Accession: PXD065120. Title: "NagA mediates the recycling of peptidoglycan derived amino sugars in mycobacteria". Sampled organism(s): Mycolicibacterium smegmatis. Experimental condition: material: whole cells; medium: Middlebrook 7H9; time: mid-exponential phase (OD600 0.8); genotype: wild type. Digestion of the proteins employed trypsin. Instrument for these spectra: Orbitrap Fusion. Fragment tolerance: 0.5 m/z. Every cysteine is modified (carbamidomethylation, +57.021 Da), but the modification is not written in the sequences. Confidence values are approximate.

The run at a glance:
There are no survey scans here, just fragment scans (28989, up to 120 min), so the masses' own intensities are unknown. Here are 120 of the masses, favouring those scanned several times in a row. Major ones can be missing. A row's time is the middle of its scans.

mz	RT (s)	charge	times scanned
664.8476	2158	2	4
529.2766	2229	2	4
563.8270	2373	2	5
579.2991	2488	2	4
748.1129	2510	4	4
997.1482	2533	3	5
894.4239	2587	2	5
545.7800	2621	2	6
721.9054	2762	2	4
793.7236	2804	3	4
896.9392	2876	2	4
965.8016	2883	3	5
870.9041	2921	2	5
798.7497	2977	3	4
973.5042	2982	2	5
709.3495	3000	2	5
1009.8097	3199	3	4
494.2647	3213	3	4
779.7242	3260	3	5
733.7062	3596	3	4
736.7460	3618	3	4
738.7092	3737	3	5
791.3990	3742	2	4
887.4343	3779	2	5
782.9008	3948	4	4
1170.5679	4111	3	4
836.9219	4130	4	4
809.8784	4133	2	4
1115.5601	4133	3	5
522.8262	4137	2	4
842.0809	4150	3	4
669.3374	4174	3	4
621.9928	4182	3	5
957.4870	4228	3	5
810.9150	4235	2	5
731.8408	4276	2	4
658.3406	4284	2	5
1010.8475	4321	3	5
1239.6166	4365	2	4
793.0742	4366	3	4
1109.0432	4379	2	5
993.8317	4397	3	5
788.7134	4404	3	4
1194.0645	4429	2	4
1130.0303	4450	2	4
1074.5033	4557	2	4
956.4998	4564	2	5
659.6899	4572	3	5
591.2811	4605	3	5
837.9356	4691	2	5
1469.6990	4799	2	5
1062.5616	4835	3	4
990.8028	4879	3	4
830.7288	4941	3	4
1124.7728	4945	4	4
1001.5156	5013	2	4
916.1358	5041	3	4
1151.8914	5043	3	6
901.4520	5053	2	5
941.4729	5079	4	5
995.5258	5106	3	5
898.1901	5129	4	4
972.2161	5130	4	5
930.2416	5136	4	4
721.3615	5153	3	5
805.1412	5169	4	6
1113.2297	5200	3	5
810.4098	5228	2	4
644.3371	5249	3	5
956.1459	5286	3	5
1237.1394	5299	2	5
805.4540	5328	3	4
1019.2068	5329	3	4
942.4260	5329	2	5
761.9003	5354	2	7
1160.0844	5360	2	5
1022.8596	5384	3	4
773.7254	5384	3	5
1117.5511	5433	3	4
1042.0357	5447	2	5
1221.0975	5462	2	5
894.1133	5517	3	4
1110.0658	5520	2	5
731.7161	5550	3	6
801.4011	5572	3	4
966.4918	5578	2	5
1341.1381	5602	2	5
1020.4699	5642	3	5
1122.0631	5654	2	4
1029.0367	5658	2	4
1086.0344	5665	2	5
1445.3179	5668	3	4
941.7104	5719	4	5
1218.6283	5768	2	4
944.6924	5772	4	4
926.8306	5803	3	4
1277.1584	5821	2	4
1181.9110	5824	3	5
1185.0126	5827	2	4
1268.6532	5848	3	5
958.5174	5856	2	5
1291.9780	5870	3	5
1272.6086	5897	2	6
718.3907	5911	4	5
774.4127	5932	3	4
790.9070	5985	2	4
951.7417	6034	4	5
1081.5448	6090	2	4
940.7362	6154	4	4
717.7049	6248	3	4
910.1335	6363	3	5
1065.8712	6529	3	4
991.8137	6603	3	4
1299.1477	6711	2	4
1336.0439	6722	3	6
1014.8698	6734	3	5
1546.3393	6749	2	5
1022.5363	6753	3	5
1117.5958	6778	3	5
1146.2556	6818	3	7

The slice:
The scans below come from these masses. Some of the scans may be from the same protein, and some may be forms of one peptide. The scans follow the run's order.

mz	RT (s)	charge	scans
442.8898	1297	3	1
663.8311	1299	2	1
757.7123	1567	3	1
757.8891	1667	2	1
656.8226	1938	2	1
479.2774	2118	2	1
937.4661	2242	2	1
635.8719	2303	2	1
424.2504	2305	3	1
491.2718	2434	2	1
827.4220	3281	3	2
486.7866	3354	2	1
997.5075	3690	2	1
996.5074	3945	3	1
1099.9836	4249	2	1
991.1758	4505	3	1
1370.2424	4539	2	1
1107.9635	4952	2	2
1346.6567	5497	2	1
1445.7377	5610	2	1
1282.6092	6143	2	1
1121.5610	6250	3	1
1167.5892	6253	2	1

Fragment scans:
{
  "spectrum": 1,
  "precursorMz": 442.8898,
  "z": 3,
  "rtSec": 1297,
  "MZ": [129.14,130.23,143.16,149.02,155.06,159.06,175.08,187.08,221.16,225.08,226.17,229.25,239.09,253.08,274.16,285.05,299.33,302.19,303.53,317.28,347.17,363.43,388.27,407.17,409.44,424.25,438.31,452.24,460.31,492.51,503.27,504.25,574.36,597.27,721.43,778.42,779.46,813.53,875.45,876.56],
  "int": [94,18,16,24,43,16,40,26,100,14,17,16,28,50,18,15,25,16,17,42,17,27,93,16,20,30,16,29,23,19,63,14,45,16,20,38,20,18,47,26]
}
What each peak is: 175.08 y1 +R, 317.28 y3 +AA, 388.27 y4 +A, 503.27 y5 +D, 574.36 y6 +A, 721.43 y7 +F, 778.42 y8 +G, 875.45 y9 +P, 438.31 y9²⁺, 452.24 b4, 229.25 y2-NH3, 424.25 a4, 504.25 y5+i, 779.46 y8+i, 876.56 y9+i
Best candidate: AKDHPGFADAAAR (0.99)

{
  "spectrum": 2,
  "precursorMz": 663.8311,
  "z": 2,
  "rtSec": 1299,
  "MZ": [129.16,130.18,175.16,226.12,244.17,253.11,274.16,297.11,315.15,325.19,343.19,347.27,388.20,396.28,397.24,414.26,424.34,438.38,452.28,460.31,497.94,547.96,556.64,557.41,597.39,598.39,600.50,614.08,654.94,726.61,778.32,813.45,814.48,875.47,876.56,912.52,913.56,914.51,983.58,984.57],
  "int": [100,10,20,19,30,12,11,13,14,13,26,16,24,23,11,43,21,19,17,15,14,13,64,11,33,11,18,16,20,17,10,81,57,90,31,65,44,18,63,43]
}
Same neutral mass as scan 1, in a different charge state and at about the same time. The peaks in common include that scan's b4, y1, y4, y8, y9 and y9²⁺.
What each peak is: 175.16 y1 +R, 388.20 y4 +AAA, 778.32 y8, 875.47 y9 +P, 438.38 y9²⁺, 315.15 b3 +AKD, 452.28 b4 +H, 297.11 b3-H2O, 424.34 a4, 654.94 p-H2O²⁺, 876.56 y9+i
Best candidate: AKDHPGFADAAAR (0.90)

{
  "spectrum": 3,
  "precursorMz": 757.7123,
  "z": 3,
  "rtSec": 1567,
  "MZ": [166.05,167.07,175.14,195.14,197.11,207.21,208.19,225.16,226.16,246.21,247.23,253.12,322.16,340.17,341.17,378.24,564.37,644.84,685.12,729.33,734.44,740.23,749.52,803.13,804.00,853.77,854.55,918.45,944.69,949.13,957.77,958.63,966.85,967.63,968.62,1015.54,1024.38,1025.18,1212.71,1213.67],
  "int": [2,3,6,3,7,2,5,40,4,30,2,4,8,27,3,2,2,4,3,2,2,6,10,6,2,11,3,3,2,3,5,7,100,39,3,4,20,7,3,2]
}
What each peak is: 175.14 y1 +R, 246.21 y2 +A, 1212.71 y11, 685.12 y12²⁺ +R, 734.44 y13²⁺ +V, 803.13 y14²⁺ +H, 853.77 y15²⁺ +T, 966.85 y17²⁺ +PE, 644.84 y17³⁺, 1024.38 y18²⁺ +D, 225.16 b2 +SH, 340.17 b3 +D, 207.21 b2-H2O, 322.16 b3-H2O, 197.11 a2, 1213.67 y11+i
Best candidate: SHDPETHVRPQINVATQDAR (0.99)

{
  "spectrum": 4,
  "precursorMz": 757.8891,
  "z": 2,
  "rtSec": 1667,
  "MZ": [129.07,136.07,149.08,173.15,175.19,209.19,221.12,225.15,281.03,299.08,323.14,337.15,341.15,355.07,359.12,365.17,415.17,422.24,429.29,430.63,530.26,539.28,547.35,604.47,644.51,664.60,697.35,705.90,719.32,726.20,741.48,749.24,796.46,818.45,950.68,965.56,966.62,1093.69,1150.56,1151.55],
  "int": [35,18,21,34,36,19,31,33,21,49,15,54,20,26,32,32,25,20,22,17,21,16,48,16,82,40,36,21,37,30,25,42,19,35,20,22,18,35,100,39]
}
What each peak is: 175.19 y1 +R, 547.35 y5, 719.32 y7 +TA, 818.45 y8 +V, 965.56 y9 +F, 1093.69 y11 +GA, 1150.56 y12 +G, 644.51 y13²⁺ +H, 365.17 b4, 422.24 b5 +G, 697.35 b8 +GAF, 796.46 b9 +V, 530.26 y5-NH3, 950.68 b11-H2O, 129.07 a2, 749.24 p-H2O²⁺, 1151.55 y12+i
Best candidate: VGAHGGAFVTAPTSSR (0.99)

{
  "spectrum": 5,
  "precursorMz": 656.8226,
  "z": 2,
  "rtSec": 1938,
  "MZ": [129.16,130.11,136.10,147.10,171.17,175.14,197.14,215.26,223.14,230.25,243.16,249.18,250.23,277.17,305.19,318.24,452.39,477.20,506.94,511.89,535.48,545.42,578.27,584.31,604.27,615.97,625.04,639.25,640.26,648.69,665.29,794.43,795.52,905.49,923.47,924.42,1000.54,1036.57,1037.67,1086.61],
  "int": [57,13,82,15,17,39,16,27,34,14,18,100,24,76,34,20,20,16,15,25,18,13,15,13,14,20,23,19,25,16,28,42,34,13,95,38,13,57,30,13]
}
What each peak is: 175.14 y1 +R, 477.20 y4 +TNS, 578.27 y5 +T, 665.29 y6 +S, 794.43 y7 +E, 923.47 y8 +E, 1036.57 y9 +I, 277.17 b2 +LY, 905.49 y8-H2O, 249.18 a2, 136.10 Imm-Y, 924.42 y8+i, 1037.67 y9+i
Best candidate: LYIEESTTNSR (0.99)

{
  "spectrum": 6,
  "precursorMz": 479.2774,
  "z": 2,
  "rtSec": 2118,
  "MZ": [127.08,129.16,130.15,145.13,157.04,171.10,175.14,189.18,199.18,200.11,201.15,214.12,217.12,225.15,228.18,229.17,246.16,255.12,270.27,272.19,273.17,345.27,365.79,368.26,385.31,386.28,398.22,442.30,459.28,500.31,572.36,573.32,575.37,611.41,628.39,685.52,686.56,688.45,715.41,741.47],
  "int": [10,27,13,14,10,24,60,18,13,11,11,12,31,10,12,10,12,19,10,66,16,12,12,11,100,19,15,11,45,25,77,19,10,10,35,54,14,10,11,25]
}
What each peak is: 175.14 y1 +R, 246.16 y2 +A, 345.27 y3 +V, 459.28 y4 +N, 572.36 y5 +L, 685.52 y6 +L, 145.13 b2 +GS, 273.17 b3 +Q, 228.18 y2-H2O, 127.08 b2-H2O, 255.12 b3-H2O, 368.26 b4-H2O, 573.32 y5+i, 686.56 y6+i
Best candidate: GSQLLNVAR (0.99)

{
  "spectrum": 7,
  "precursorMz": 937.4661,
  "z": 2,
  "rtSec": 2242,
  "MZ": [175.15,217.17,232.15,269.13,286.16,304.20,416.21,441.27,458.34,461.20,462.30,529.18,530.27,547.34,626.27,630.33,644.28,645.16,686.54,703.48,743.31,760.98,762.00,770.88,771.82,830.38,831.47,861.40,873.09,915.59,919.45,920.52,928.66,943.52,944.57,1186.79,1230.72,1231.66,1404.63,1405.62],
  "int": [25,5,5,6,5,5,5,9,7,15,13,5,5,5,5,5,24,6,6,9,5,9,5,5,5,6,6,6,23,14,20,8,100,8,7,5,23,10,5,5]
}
What each peak is: 175.15 y1 +R, 304.20 y2 +E, 458.34 y4 +GP, 630.33 y6 +TA, 743.31 y7 +L, 943.52 y9 +TV, 1230.72 y12 +STV, 873.09 y17²⁺, 644.28 b6, 441.27 y4-NH3, 269.13 b2-NH3, 626.27 b6-H2O, 928.66 p-H2O²⁺, 645.16 b6+i, 1231.66 y12+i
Best candidate: EREGGDSTVTVLTAGPER (0.99)

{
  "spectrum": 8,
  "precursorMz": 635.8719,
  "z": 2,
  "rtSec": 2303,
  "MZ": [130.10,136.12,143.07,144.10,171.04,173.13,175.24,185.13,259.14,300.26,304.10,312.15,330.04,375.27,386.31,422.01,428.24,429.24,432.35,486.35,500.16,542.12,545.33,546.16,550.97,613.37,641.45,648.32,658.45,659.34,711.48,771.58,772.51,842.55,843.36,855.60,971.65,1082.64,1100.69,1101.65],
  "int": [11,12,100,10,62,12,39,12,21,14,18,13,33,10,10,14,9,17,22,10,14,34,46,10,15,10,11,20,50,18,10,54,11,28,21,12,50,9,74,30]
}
What each peak is: 175.24 y1 +R, 304.10 y2 +E, 432.35 y3 +K, 545.33 y4 +I, 658.45 y5 +L, 330.04 y5²⁺, 771.58 y6 +L, 386.31 y6²⁺, 842.55 y7 +A, 422.01 y7²⁺, 971.65 y8 +E, 486.35 y8²⁺, 1100.69 y9 +E, 550.97 y9²⁺, 171.04 b2 +AV, 300.26 b3 +E, 429.24 b4 +E, 500.16 b5 +A, 613.37 b6 +L, 641.45 y5-NH3, 1082.64 y9-H2O, 143.07 a2, 546.16 y4+i, 659.34 y5+i, 772.51 y6+i, 1101.65 y9+i
Best candidate: AVEEALLIKER (0.99)

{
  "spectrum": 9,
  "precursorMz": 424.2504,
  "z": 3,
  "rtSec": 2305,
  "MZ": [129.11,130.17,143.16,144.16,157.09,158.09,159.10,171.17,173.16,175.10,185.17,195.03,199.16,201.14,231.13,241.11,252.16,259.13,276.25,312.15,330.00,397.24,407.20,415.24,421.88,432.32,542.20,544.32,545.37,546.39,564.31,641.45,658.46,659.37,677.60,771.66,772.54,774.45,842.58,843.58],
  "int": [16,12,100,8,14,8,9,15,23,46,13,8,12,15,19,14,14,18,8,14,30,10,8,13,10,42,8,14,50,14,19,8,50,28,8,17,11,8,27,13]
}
The same neutral mass as scan 8, at another charge and at about the same time. Shared peaks include that scan's y1, y3, y4, y5, y5²⁺, y6, y7 and y7²⁺.
What each peak is: 175.10 y1 +R, 432.32 y3 +KE, 545.37 y4 +I, 658.46 y5 +L, 330.00 y5²⁺, 771.66 y6 +L, 842.58 y7 +A, 421.88 y7²⁺, 171.17 b2 +AV, 157.09 y1-H2O, 415.24 y3-NH3, 641.45 y5-NH3, 143.16 a2, 546.39 y4+i, 659.37 y5+i, 772.54 y6+i, 843.58 y7+i
Best candidate: AVEEALLIKER (0.99)

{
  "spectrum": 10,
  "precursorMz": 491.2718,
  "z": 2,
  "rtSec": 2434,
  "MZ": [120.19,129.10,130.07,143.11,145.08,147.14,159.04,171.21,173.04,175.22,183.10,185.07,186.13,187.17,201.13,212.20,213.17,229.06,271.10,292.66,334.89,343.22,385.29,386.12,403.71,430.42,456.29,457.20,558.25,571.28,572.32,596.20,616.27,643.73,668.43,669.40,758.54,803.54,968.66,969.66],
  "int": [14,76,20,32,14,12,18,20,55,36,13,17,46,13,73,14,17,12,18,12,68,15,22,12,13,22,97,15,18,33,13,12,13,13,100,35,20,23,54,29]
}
What each peak is: 175.22 y1 +R, 385.29 y3 +PI, 456.29 y4 +A, 571.28 y5 +D, 668.43 y6 +P, 334.89 y6²⁺, 201.13 b2 +AE, 183.10 b2-H2O, 173.04 a2, 457.20 y4+i, 572.32 y5+i, 669.40 y6+i
Best candidate: AELPDAPIR (0.99)

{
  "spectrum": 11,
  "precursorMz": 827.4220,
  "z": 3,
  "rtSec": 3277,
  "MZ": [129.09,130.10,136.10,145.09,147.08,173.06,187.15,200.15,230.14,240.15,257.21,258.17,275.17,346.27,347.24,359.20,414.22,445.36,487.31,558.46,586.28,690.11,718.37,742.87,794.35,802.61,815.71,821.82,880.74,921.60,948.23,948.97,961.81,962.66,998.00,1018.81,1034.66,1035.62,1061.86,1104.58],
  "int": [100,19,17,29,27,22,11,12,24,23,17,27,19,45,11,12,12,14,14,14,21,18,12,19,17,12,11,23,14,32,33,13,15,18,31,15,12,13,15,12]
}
What each peak is: 147.08 y1 +K, 275.17 y2 +Q, 346.27 y3 +A, 445.36 y4 +V, 558.46 y5 +L, 921.60 y8 +AEY, 1034.66 y9 +I, 948.23 y18²⁺, 998.00 y19²⁺ +V, 1061.86 y20²⁺ +K, 173.06 b2 +TA, 230.14 b3 +G, 359.20 b4 +E, 487.31 b5 +K, 586.28 b6 +V, 880.74 b18²⁺, 1018.81 b20²⁺ +YL, 129.09 y1-H2O, 257.21 y2-H2O, 258.17 y2-NH3, 145.09 a2, 821.82 p-H2O³⁺, 136.10 Imm-Y
Best candidate: TAGEKVTDEGDGGTKIAEYLVAQK (0.99)

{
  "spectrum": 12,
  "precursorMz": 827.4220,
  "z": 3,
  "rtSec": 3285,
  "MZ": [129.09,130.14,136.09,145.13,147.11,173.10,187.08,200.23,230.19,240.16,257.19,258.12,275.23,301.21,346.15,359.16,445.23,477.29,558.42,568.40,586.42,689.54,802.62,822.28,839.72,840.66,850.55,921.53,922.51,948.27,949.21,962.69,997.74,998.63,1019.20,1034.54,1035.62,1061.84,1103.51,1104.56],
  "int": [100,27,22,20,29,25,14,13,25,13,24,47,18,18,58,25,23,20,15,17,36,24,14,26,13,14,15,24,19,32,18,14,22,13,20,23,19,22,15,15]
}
Same precursor as scan 11 and at about the same time. The peaks in common include scan 11's y3, y4, y5, y8, y9, y18²⁺, y19²⁺ and y20²⁺.
What each peak is: 147.11 y1 +K, 275.23 y2 +Q, 346.15 y3 +A, 445.23 y4 +V, 558.42 y5 +L, 850.55 y7 +EY, 921.53 y8 +A, 1034.54 y9 +I, 689.54 y13²⁺, 948.27 y18²⁺, 997.74 y19²⁺ +V, 1061.84 y20²⁺ +K, 173.10 b2 +TA, 230.19 b3 +G, 359.16 b4 +E, 586.42 b6 +KV, 1103.51 b11, 129.09 y1-H2O, 257.19 y2-H2O, 258.12 y2-NH3, 568.40 b6-H2O, 145.13 a2, 136.09 Imm-Y, 1035.62 y9+i
Best candidate: TAGEKVTDEGDGGTKIAEYLVAQK (0.99)

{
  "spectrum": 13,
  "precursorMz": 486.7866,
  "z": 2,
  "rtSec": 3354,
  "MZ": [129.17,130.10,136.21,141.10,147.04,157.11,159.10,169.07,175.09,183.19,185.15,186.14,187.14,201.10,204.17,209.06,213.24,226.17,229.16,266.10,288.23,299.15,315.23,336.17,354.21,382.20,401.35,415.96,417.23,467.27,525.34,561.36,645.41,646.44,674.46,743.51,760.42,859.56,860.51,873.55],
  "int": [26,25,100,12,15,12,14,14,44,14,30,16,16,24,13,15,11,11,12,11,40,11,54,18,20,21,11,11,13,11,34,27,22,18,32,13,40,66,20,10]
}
What each peak is: 175.09 y1 +R, 288.23 y2 +L, 401.35 y3 +L, 561.36 y4 +C, 674.46 y5 +L, 859.56 y7 +GQ, 299.15 b3 +IGQ, 157.11 y1-H2O, 860.51 y7+i
Best candidate: IGQLCLLR (0.99)

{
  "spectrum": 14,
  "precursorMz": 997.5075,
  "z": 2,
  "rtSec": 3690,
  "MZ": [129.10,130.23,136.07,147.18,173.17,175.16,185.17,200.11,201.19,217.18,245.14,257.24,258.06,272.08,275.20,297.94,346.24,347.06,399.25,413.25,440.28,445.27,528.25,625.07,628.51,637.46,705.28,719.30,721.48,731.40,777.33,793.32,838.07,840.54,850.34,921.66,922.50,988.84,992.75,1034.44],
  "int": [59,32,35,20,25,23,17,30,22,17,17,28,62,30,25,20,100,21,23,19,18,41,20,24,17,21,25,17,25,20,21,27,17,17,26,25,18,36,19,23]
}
Compared with scan 11, this peptide measures about 486.24 Da lighter. Recurring here: that scan's y1, y2, y3 and y8. Moved by the same mass, divided by the ion's charge: that scan's b18²⁺ to 637.46 (b13²⁺ here).
What each peak is: 147.18 y1 +K, 275.20 y2 +Q, 346.24 y3 +A, 721.48 y6 +YLV, 921.66 y8 +AE, 201.19 b2 +VT, 731.40 b8, 637.46 b13²⁺, 129.10 y1-H2O, 257.24 y2-H2O, 173.17 a2, 445.27 y4 or b4, 988.84 p-H2O²⁺, 136.07 Imm-Y, 922.50 y8+i
Best candidate: VTDEGDGGTKIAEYLVAQK (0.99)

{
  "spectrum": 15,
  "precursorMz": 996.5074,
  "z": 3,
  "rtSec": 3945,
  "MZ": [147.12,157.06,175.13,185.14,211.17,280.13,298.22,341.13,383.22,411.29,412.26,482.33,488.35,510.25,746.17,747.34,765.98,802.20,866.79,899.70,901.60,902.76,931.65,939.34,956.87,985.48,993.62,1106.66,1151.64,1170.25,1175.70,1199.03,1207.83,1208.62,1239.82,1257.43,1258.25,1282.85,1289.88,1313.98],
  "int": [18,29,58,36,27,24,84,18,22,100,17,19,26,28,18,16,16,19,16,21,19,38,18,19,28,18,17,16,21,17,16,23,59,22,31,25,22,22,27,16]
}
What each peak is: 175.13 y1 +R, 488.35 y4 +VVD, 931.65 y16²⁺, 1239.82 y22²⁺, 185.14 b2 +SP, 298.22 b3 +I, 411.29 b4 +L, 510.25 b5 +V, 280.13 b3-H2O, 482.33 a5, 157.06 a2 or y1-H2O, 746.17 y19³⁺ or y13²⁺, 412.26 b4+i
Best candidate: SPILVGGQM(+15.99)LNLQEPSHLHVM(+15.99)GEVVDR (0.90)

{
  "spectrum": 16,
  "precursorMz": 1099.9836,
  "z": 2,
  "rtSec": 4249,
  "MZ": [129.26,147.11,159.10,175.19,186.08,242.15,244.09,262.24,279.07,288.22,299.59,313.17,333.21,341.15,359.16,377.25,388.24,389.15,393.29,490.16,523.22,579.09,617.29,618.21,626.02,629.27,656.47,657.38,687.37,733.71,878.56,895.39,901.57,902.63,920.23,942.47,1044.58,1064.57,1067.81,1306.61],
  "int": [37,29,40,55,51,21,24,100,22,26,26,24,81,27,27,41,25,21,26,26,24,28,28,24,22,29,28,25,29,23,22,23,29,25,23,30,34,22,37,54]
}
What each peak is: 147.11 y1 +K, 617.29 y5, 895.39 y7 +YD, 1306.61 y11, 1064.57 y18²⁺, 186.08 b2 +AN, 333.21 b3 +F, 159.10 Imm-W
Best candidate: ANFMWTAAPNAEYDHDFAK (0.90)

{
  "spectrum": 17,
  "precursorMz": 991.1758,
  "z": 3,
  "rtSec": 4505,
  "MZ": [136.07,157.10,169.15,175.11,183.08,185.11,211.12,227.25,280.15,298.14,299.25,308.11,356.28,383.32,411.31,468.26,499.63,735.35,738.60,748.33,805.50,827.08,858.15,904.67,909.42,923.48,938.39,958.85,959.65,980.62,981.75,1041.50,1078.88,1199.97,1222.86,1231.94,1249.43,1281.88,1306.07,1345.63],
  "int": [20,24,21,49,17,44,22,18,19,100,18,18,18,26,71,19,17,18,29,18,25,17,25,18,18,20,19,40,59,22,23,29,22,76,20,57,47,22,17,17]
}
Compared with scan 15, this peptide measures about 15.99 Da lighter. Shared peaks include scan 15's b2, b3, b4 and y1. Shifted by that mass, divided by the ion's charge: that scan's y16²⁺ to 923.48, y22²⁺ to 1231.94.
What each peak is: 175.11 y1 +R, 805.50 y7, 1041.50 y9 +HV, 738.60 y13²⁺, 923.48 y16²⁺ +LQE, 980.62 y17²⁺ +N, 1231.94 y22²⁺, 185.11 b2 +SP, 298.14 b3 +I, 411.31 b4 +L, 909.42 b17²⁺, 858.15 y15-H2O²⁺, 280.15 b3-H2O, 383.32 a4, 157.10 a2 or y1-H2O
Best candidate: SPILVGGQM(+15.99)LNLQEPSHLHVMGEVVDR (0.90)

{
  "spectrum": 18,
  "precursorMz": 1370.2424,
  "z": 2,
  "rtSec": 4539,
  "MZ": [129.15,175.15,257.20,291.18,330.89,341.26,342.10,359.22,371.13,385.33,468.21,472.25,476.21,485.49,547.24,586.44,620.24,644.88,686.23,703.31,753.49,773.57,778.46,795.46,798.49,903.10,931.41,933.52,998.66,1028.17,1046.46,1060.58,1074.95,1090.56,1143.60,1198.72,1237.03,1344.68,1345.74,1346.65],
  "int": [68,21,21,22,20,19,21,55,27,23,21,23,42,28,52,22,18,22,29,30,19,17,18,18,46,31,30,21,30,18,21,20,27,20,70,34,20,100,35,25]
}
What each peak is: 291.18 y3 +GSK, 476.21 y5 +NA, 547.24 y6 +A, 703.31 y8 +GV, 931.41 y10 +EV, 1046.46 y11 +D, 1143.60 y12 +P, 1028.17 y21²⁺, 257.20 b2 +KK, 485.49 b4 +EV, 586.44 b5 +T, 798.49 b7 +VL, 998.66 b9 +SL, 1198.72 b11 +AE, 129.15 y1-H2O, 468.21 b4-NH3, 686.23 y14²⁺ or y8-NH3
Best candidate: KKEVTVLSLAEIGVEPDEVGVANAGSK (0.99)

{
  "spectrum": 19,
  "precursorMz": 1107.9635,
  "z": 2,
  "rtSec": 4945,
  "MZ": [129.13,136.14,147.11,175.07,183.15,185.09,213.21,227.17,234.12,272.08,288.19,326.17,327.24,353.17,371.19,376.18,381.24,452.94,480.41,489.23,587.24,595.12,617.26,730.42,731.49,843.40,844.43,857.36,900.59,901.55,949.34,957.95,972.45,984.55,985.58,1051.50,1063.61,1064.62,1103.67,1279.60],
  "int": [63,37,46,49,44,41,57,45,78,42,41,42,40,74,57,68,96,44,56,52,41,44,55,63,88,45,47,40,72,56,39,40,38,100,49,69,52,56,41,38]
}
What each peak is: 147.11 y1 +K, 234.12 y2 +S, 381.24 y3 +F, 480.41 y4 +V, 857.36 y7 +FDD, 972.45 y8 +D, 1051.50 y19²⁺, 326.17 b3 +LPD, 129.13 y1-H2O, 183.15 a2
Best candidate: LPDGTESSPEDDDFDDVFSK (0.90)

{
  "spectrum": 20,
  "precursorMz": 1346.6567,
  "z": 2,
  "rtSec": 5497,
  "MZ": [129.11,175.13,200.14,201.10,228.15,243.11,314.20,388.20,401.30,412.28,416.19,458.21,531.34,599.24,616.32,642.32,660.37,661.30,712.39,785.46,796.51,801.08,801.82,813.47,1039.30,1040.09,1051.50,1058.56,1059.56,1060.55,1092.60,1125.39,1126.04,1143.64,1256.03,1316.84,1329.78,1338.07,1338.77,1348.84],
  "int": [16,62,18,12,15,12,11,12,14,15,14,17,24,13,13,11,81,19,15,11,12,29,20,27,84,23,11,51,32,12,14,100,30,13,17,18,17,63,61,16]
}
What each peak is: 175.13 y1 +R, 531.34 y4 +INE, 660.37 y5 +E, 1058.56 y9, 801.08 y14²⁺, 1039.30 y18²⁺, 1125.39 y20²⁺ +GD, 616.32 b6, 1092.60 b10, 401.30 y3-NH3, 642.32 y5-H2O, 599.24 b6-NH3, 416.19 a4, 1338.07 p-H2O²⁺, 661.30 y5+i, 1059.56 y9+i
Best candidate: KLSDGDFTLDREAADAVLDEINER (0.90)

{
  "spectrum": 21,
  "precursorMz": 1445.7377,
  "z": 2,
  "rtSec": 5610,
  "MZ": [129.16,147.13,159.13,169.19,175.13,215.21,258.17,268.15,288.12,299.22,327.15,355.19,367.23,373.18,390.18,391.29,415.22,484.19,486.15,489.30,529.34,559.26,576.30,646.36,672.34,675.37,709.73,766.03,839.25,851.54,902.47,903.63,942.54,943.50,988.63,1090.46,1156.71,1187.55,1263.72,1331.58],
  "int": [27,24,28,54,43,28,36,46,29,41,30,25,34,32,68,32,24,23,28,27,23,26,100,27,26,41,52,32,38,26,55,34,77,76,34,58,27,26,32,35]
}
What each peak is: 147.13 y1 +K, 390.18 y3 +NE, 489.30 y4 +V, 576.30 y5 +S, 675.37 y6 +V, 942.54 y9 +PAV, 672.34 y13²⁺, 902.47 b8, 1187.55 b11 +EGV, 129.16 y1-H2O, 258.17 y2-H2O, 559.26 y5-NH3, 529.34 a5, 373.18 a4 or y3-NH3, 903.63 b8+i
Best candidate: VTAERETDEGVFTLEASLPAVVSVNEK (0.90)

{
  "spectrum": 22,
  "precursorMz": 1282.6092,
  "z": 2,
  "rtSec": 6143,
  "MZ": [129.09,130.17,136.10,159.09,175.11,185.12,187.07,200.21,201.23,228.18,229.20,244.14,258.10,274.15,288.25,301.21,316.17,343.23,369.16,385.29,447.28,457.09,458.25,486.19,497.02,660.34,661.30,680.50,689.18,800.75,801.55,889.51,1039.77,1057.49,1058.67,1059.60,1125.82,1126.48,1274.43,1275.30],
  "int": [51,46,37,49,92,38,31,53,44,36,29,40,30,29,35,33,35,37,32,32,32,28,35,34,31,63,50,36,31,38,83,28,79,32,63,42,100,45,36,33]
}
Compared with scan 20, this peptide measures about 128.09 Da lighter. The peaks in common include scan 20's y1, y5 and y9.
What each peak is: 175.11 y1 +R, 660.34 y5, 1058.67 y9, 316.17 b3 +LSD, 288.25 a3, 1059.60 y9+i
Best candidate: LSDGDFTLDREAADAVLDEINER (0.90)

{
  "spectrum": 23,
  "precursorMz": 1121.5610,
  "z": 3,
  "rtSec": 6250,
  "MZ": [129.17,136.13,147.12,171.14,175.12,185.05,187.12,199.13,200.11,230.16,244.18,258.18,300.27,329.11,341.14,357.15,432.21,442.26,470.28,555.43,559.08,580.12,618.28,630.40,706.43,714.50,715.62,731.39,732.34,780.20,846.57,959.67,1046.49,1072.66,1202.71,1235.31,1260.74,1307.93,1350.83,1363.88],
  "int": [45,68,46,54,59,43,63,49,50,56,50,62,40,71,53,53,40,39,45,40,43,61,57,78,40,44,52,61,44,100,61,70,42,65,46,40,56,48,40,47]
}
What each peak is: 175.12 y1 +R, 432.21 y4 +GTV, 618.28 y6 +GE, 731.39 y7 +L, 959.67 y9 +EV, 1072.66 y10 +L, 1363.88 y13 +GAY, 846.57 y16²⁺ +PCA, 199.13 b2 +TP, 341.14 b4 +AA, 470.28 b5 +E, 630.40 b12²⁺, 715.62 b14²⁺ +LG, 1202.71 b23²⁺, 171.14 a2, 136.13 Imm-Y
Best candidate: TPAAENRVESFGLGELPCAGAYLEVLGEGTVR (0.99)

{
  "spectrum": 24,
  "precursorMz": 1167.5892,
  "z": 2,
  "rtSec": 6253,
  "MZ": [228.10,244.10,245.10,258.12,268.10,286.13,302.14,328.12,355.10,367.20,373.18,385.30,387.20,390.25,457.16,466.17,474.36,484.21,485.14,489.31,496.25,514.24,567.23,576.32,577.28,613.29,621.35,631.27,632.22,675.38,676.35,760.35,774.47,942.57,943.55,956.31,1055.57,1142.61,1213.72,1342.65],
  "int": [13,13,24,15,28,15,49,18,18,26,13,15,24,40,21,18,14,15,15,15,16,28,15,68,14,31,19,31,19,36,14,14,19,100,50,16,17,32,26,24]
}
Compared with scan 21, the neutral mass is about 556.30 Da lighter. Shared peaks include scan 21's y3, y4, y5, y6 and y9. Shifted by that mass: that scan's b11 to 631.27 (b6 here).
What each peak is: 390.25 y3 +NEK, 489.31 y4 +V, 576.32 y5 +S, 675.38 y6 +V, 774.47 y7 +V, 942.57 y9 +PA, 1055.57 y10 +L, 1142.61 y11 +S, 1213.72 y12 +A, 1342.65 y13 +E, 631.27 b6, 258.12 y2-H2O, 373.18 y3-NH3, 328.12 b3-H2O, 457.16 b4-H2O, 514.24 b5-H2O, 613.29 b6-H2O, 760.35 b7-H2O, 577.28 y5+i, 676.35 y6+i, 943.55 y9+i
Best candidate: ETDEGVFTLEASLPAVVSVNEK (0.99)

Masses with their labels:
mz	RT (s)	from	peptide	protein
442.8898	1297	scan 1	AKDHPGFADAAAR	glfT2
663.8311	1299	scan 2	AKDHPGFADAAAR	glfT2
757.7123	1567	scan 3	SHDPETHVRPQINVATQDAR	glfT2
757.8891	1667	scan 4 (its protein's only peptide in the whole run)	VGAHGGAFVTAPTSSR	Transcriptional regulator, GntR family protein (A0QVK4) (rests on one peptide)
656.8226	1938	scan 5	LYIEESTTNSR	glfT2
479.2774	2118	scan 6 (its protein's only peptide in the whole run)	GSQLLNVAR	Glutamine amidotransferase class-I (A0R6W0) (rests on one peptide)
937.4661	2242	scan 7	EREGGDSTVTVLTAGPER	etfB
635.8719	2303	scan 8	AVEEALLIKER	etfB
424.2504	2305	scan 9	AVEEALLIKER	etfB
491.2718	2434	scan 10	AELPDAPIR	Pyridoxal phosphate homeostasis protein (A0R009)
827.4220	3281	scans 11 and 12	TAGEKVTDEGDGGTKIAEYLVAQK	etfB
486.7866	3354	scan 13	IGQLCLLR	dcd
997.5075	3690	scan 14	VTDEGDGGTKIAEYLVAQK	etfB
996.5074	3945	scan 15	SPILVGGQM(+15.99)LNLQEPSHLHVM(+15.99)GEVVDR	glfT2
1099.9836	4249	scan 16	ANFMWTAAPNAEYDHDFAK	glfT2
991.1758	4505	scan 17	SPILVGGQM(+15.99)LNLQEPSHLHVMGEVVDR	glfT2
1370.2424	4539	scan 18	KKEVTVLSLAEIGVEPDEVGVANAGSK	etfB
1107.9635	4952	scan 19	LPDGTESSPEDDDFDDVFSK	Mosc domain protein (A0QNS4)
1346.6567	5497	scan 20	KLSDGDFTLDREAADAVLDEINER	etfB
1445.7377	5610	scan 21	VTAERETDEGVFTLEASLPAVVSVNEK	etfB
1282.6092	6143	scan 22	LSDGDFTLDREAADAVLDEINER	etfB
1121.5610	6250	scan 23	TPAAENRVESFGLGELPCAGAYLEVLGEGTVR	Mosc domain protein (A0QNS4)
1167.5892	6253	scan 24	ETDEGVFTLEASLPAVVSVNEK	etfB

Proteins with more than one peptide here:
- Scans 1, 2, 3, 5, 15, 16 and 17: 5 peptides of Galactofuranosyltransferase GlfT2 (glfT2, A0R628). These scans cover residues 37-47, 216-228, 289-334 and 545-564 of its 646 residues.
- Scans 7, 8, 9, 11, 12, 14, 18, 20, 21, 22 and 24: 9 peptides of Electron transfer flavoprotein subunit beta (etfB, I7G6A9). These scans cover residues 19-69, 158-184, 201-227 and 238-261 of its 263 residues.
- Scans 19 and 23: 2 peptides of Mosc domain protein (MSMEG_0146, A0QNS4). These scans cover residues 79-98 and 233-264 of its 272 residues.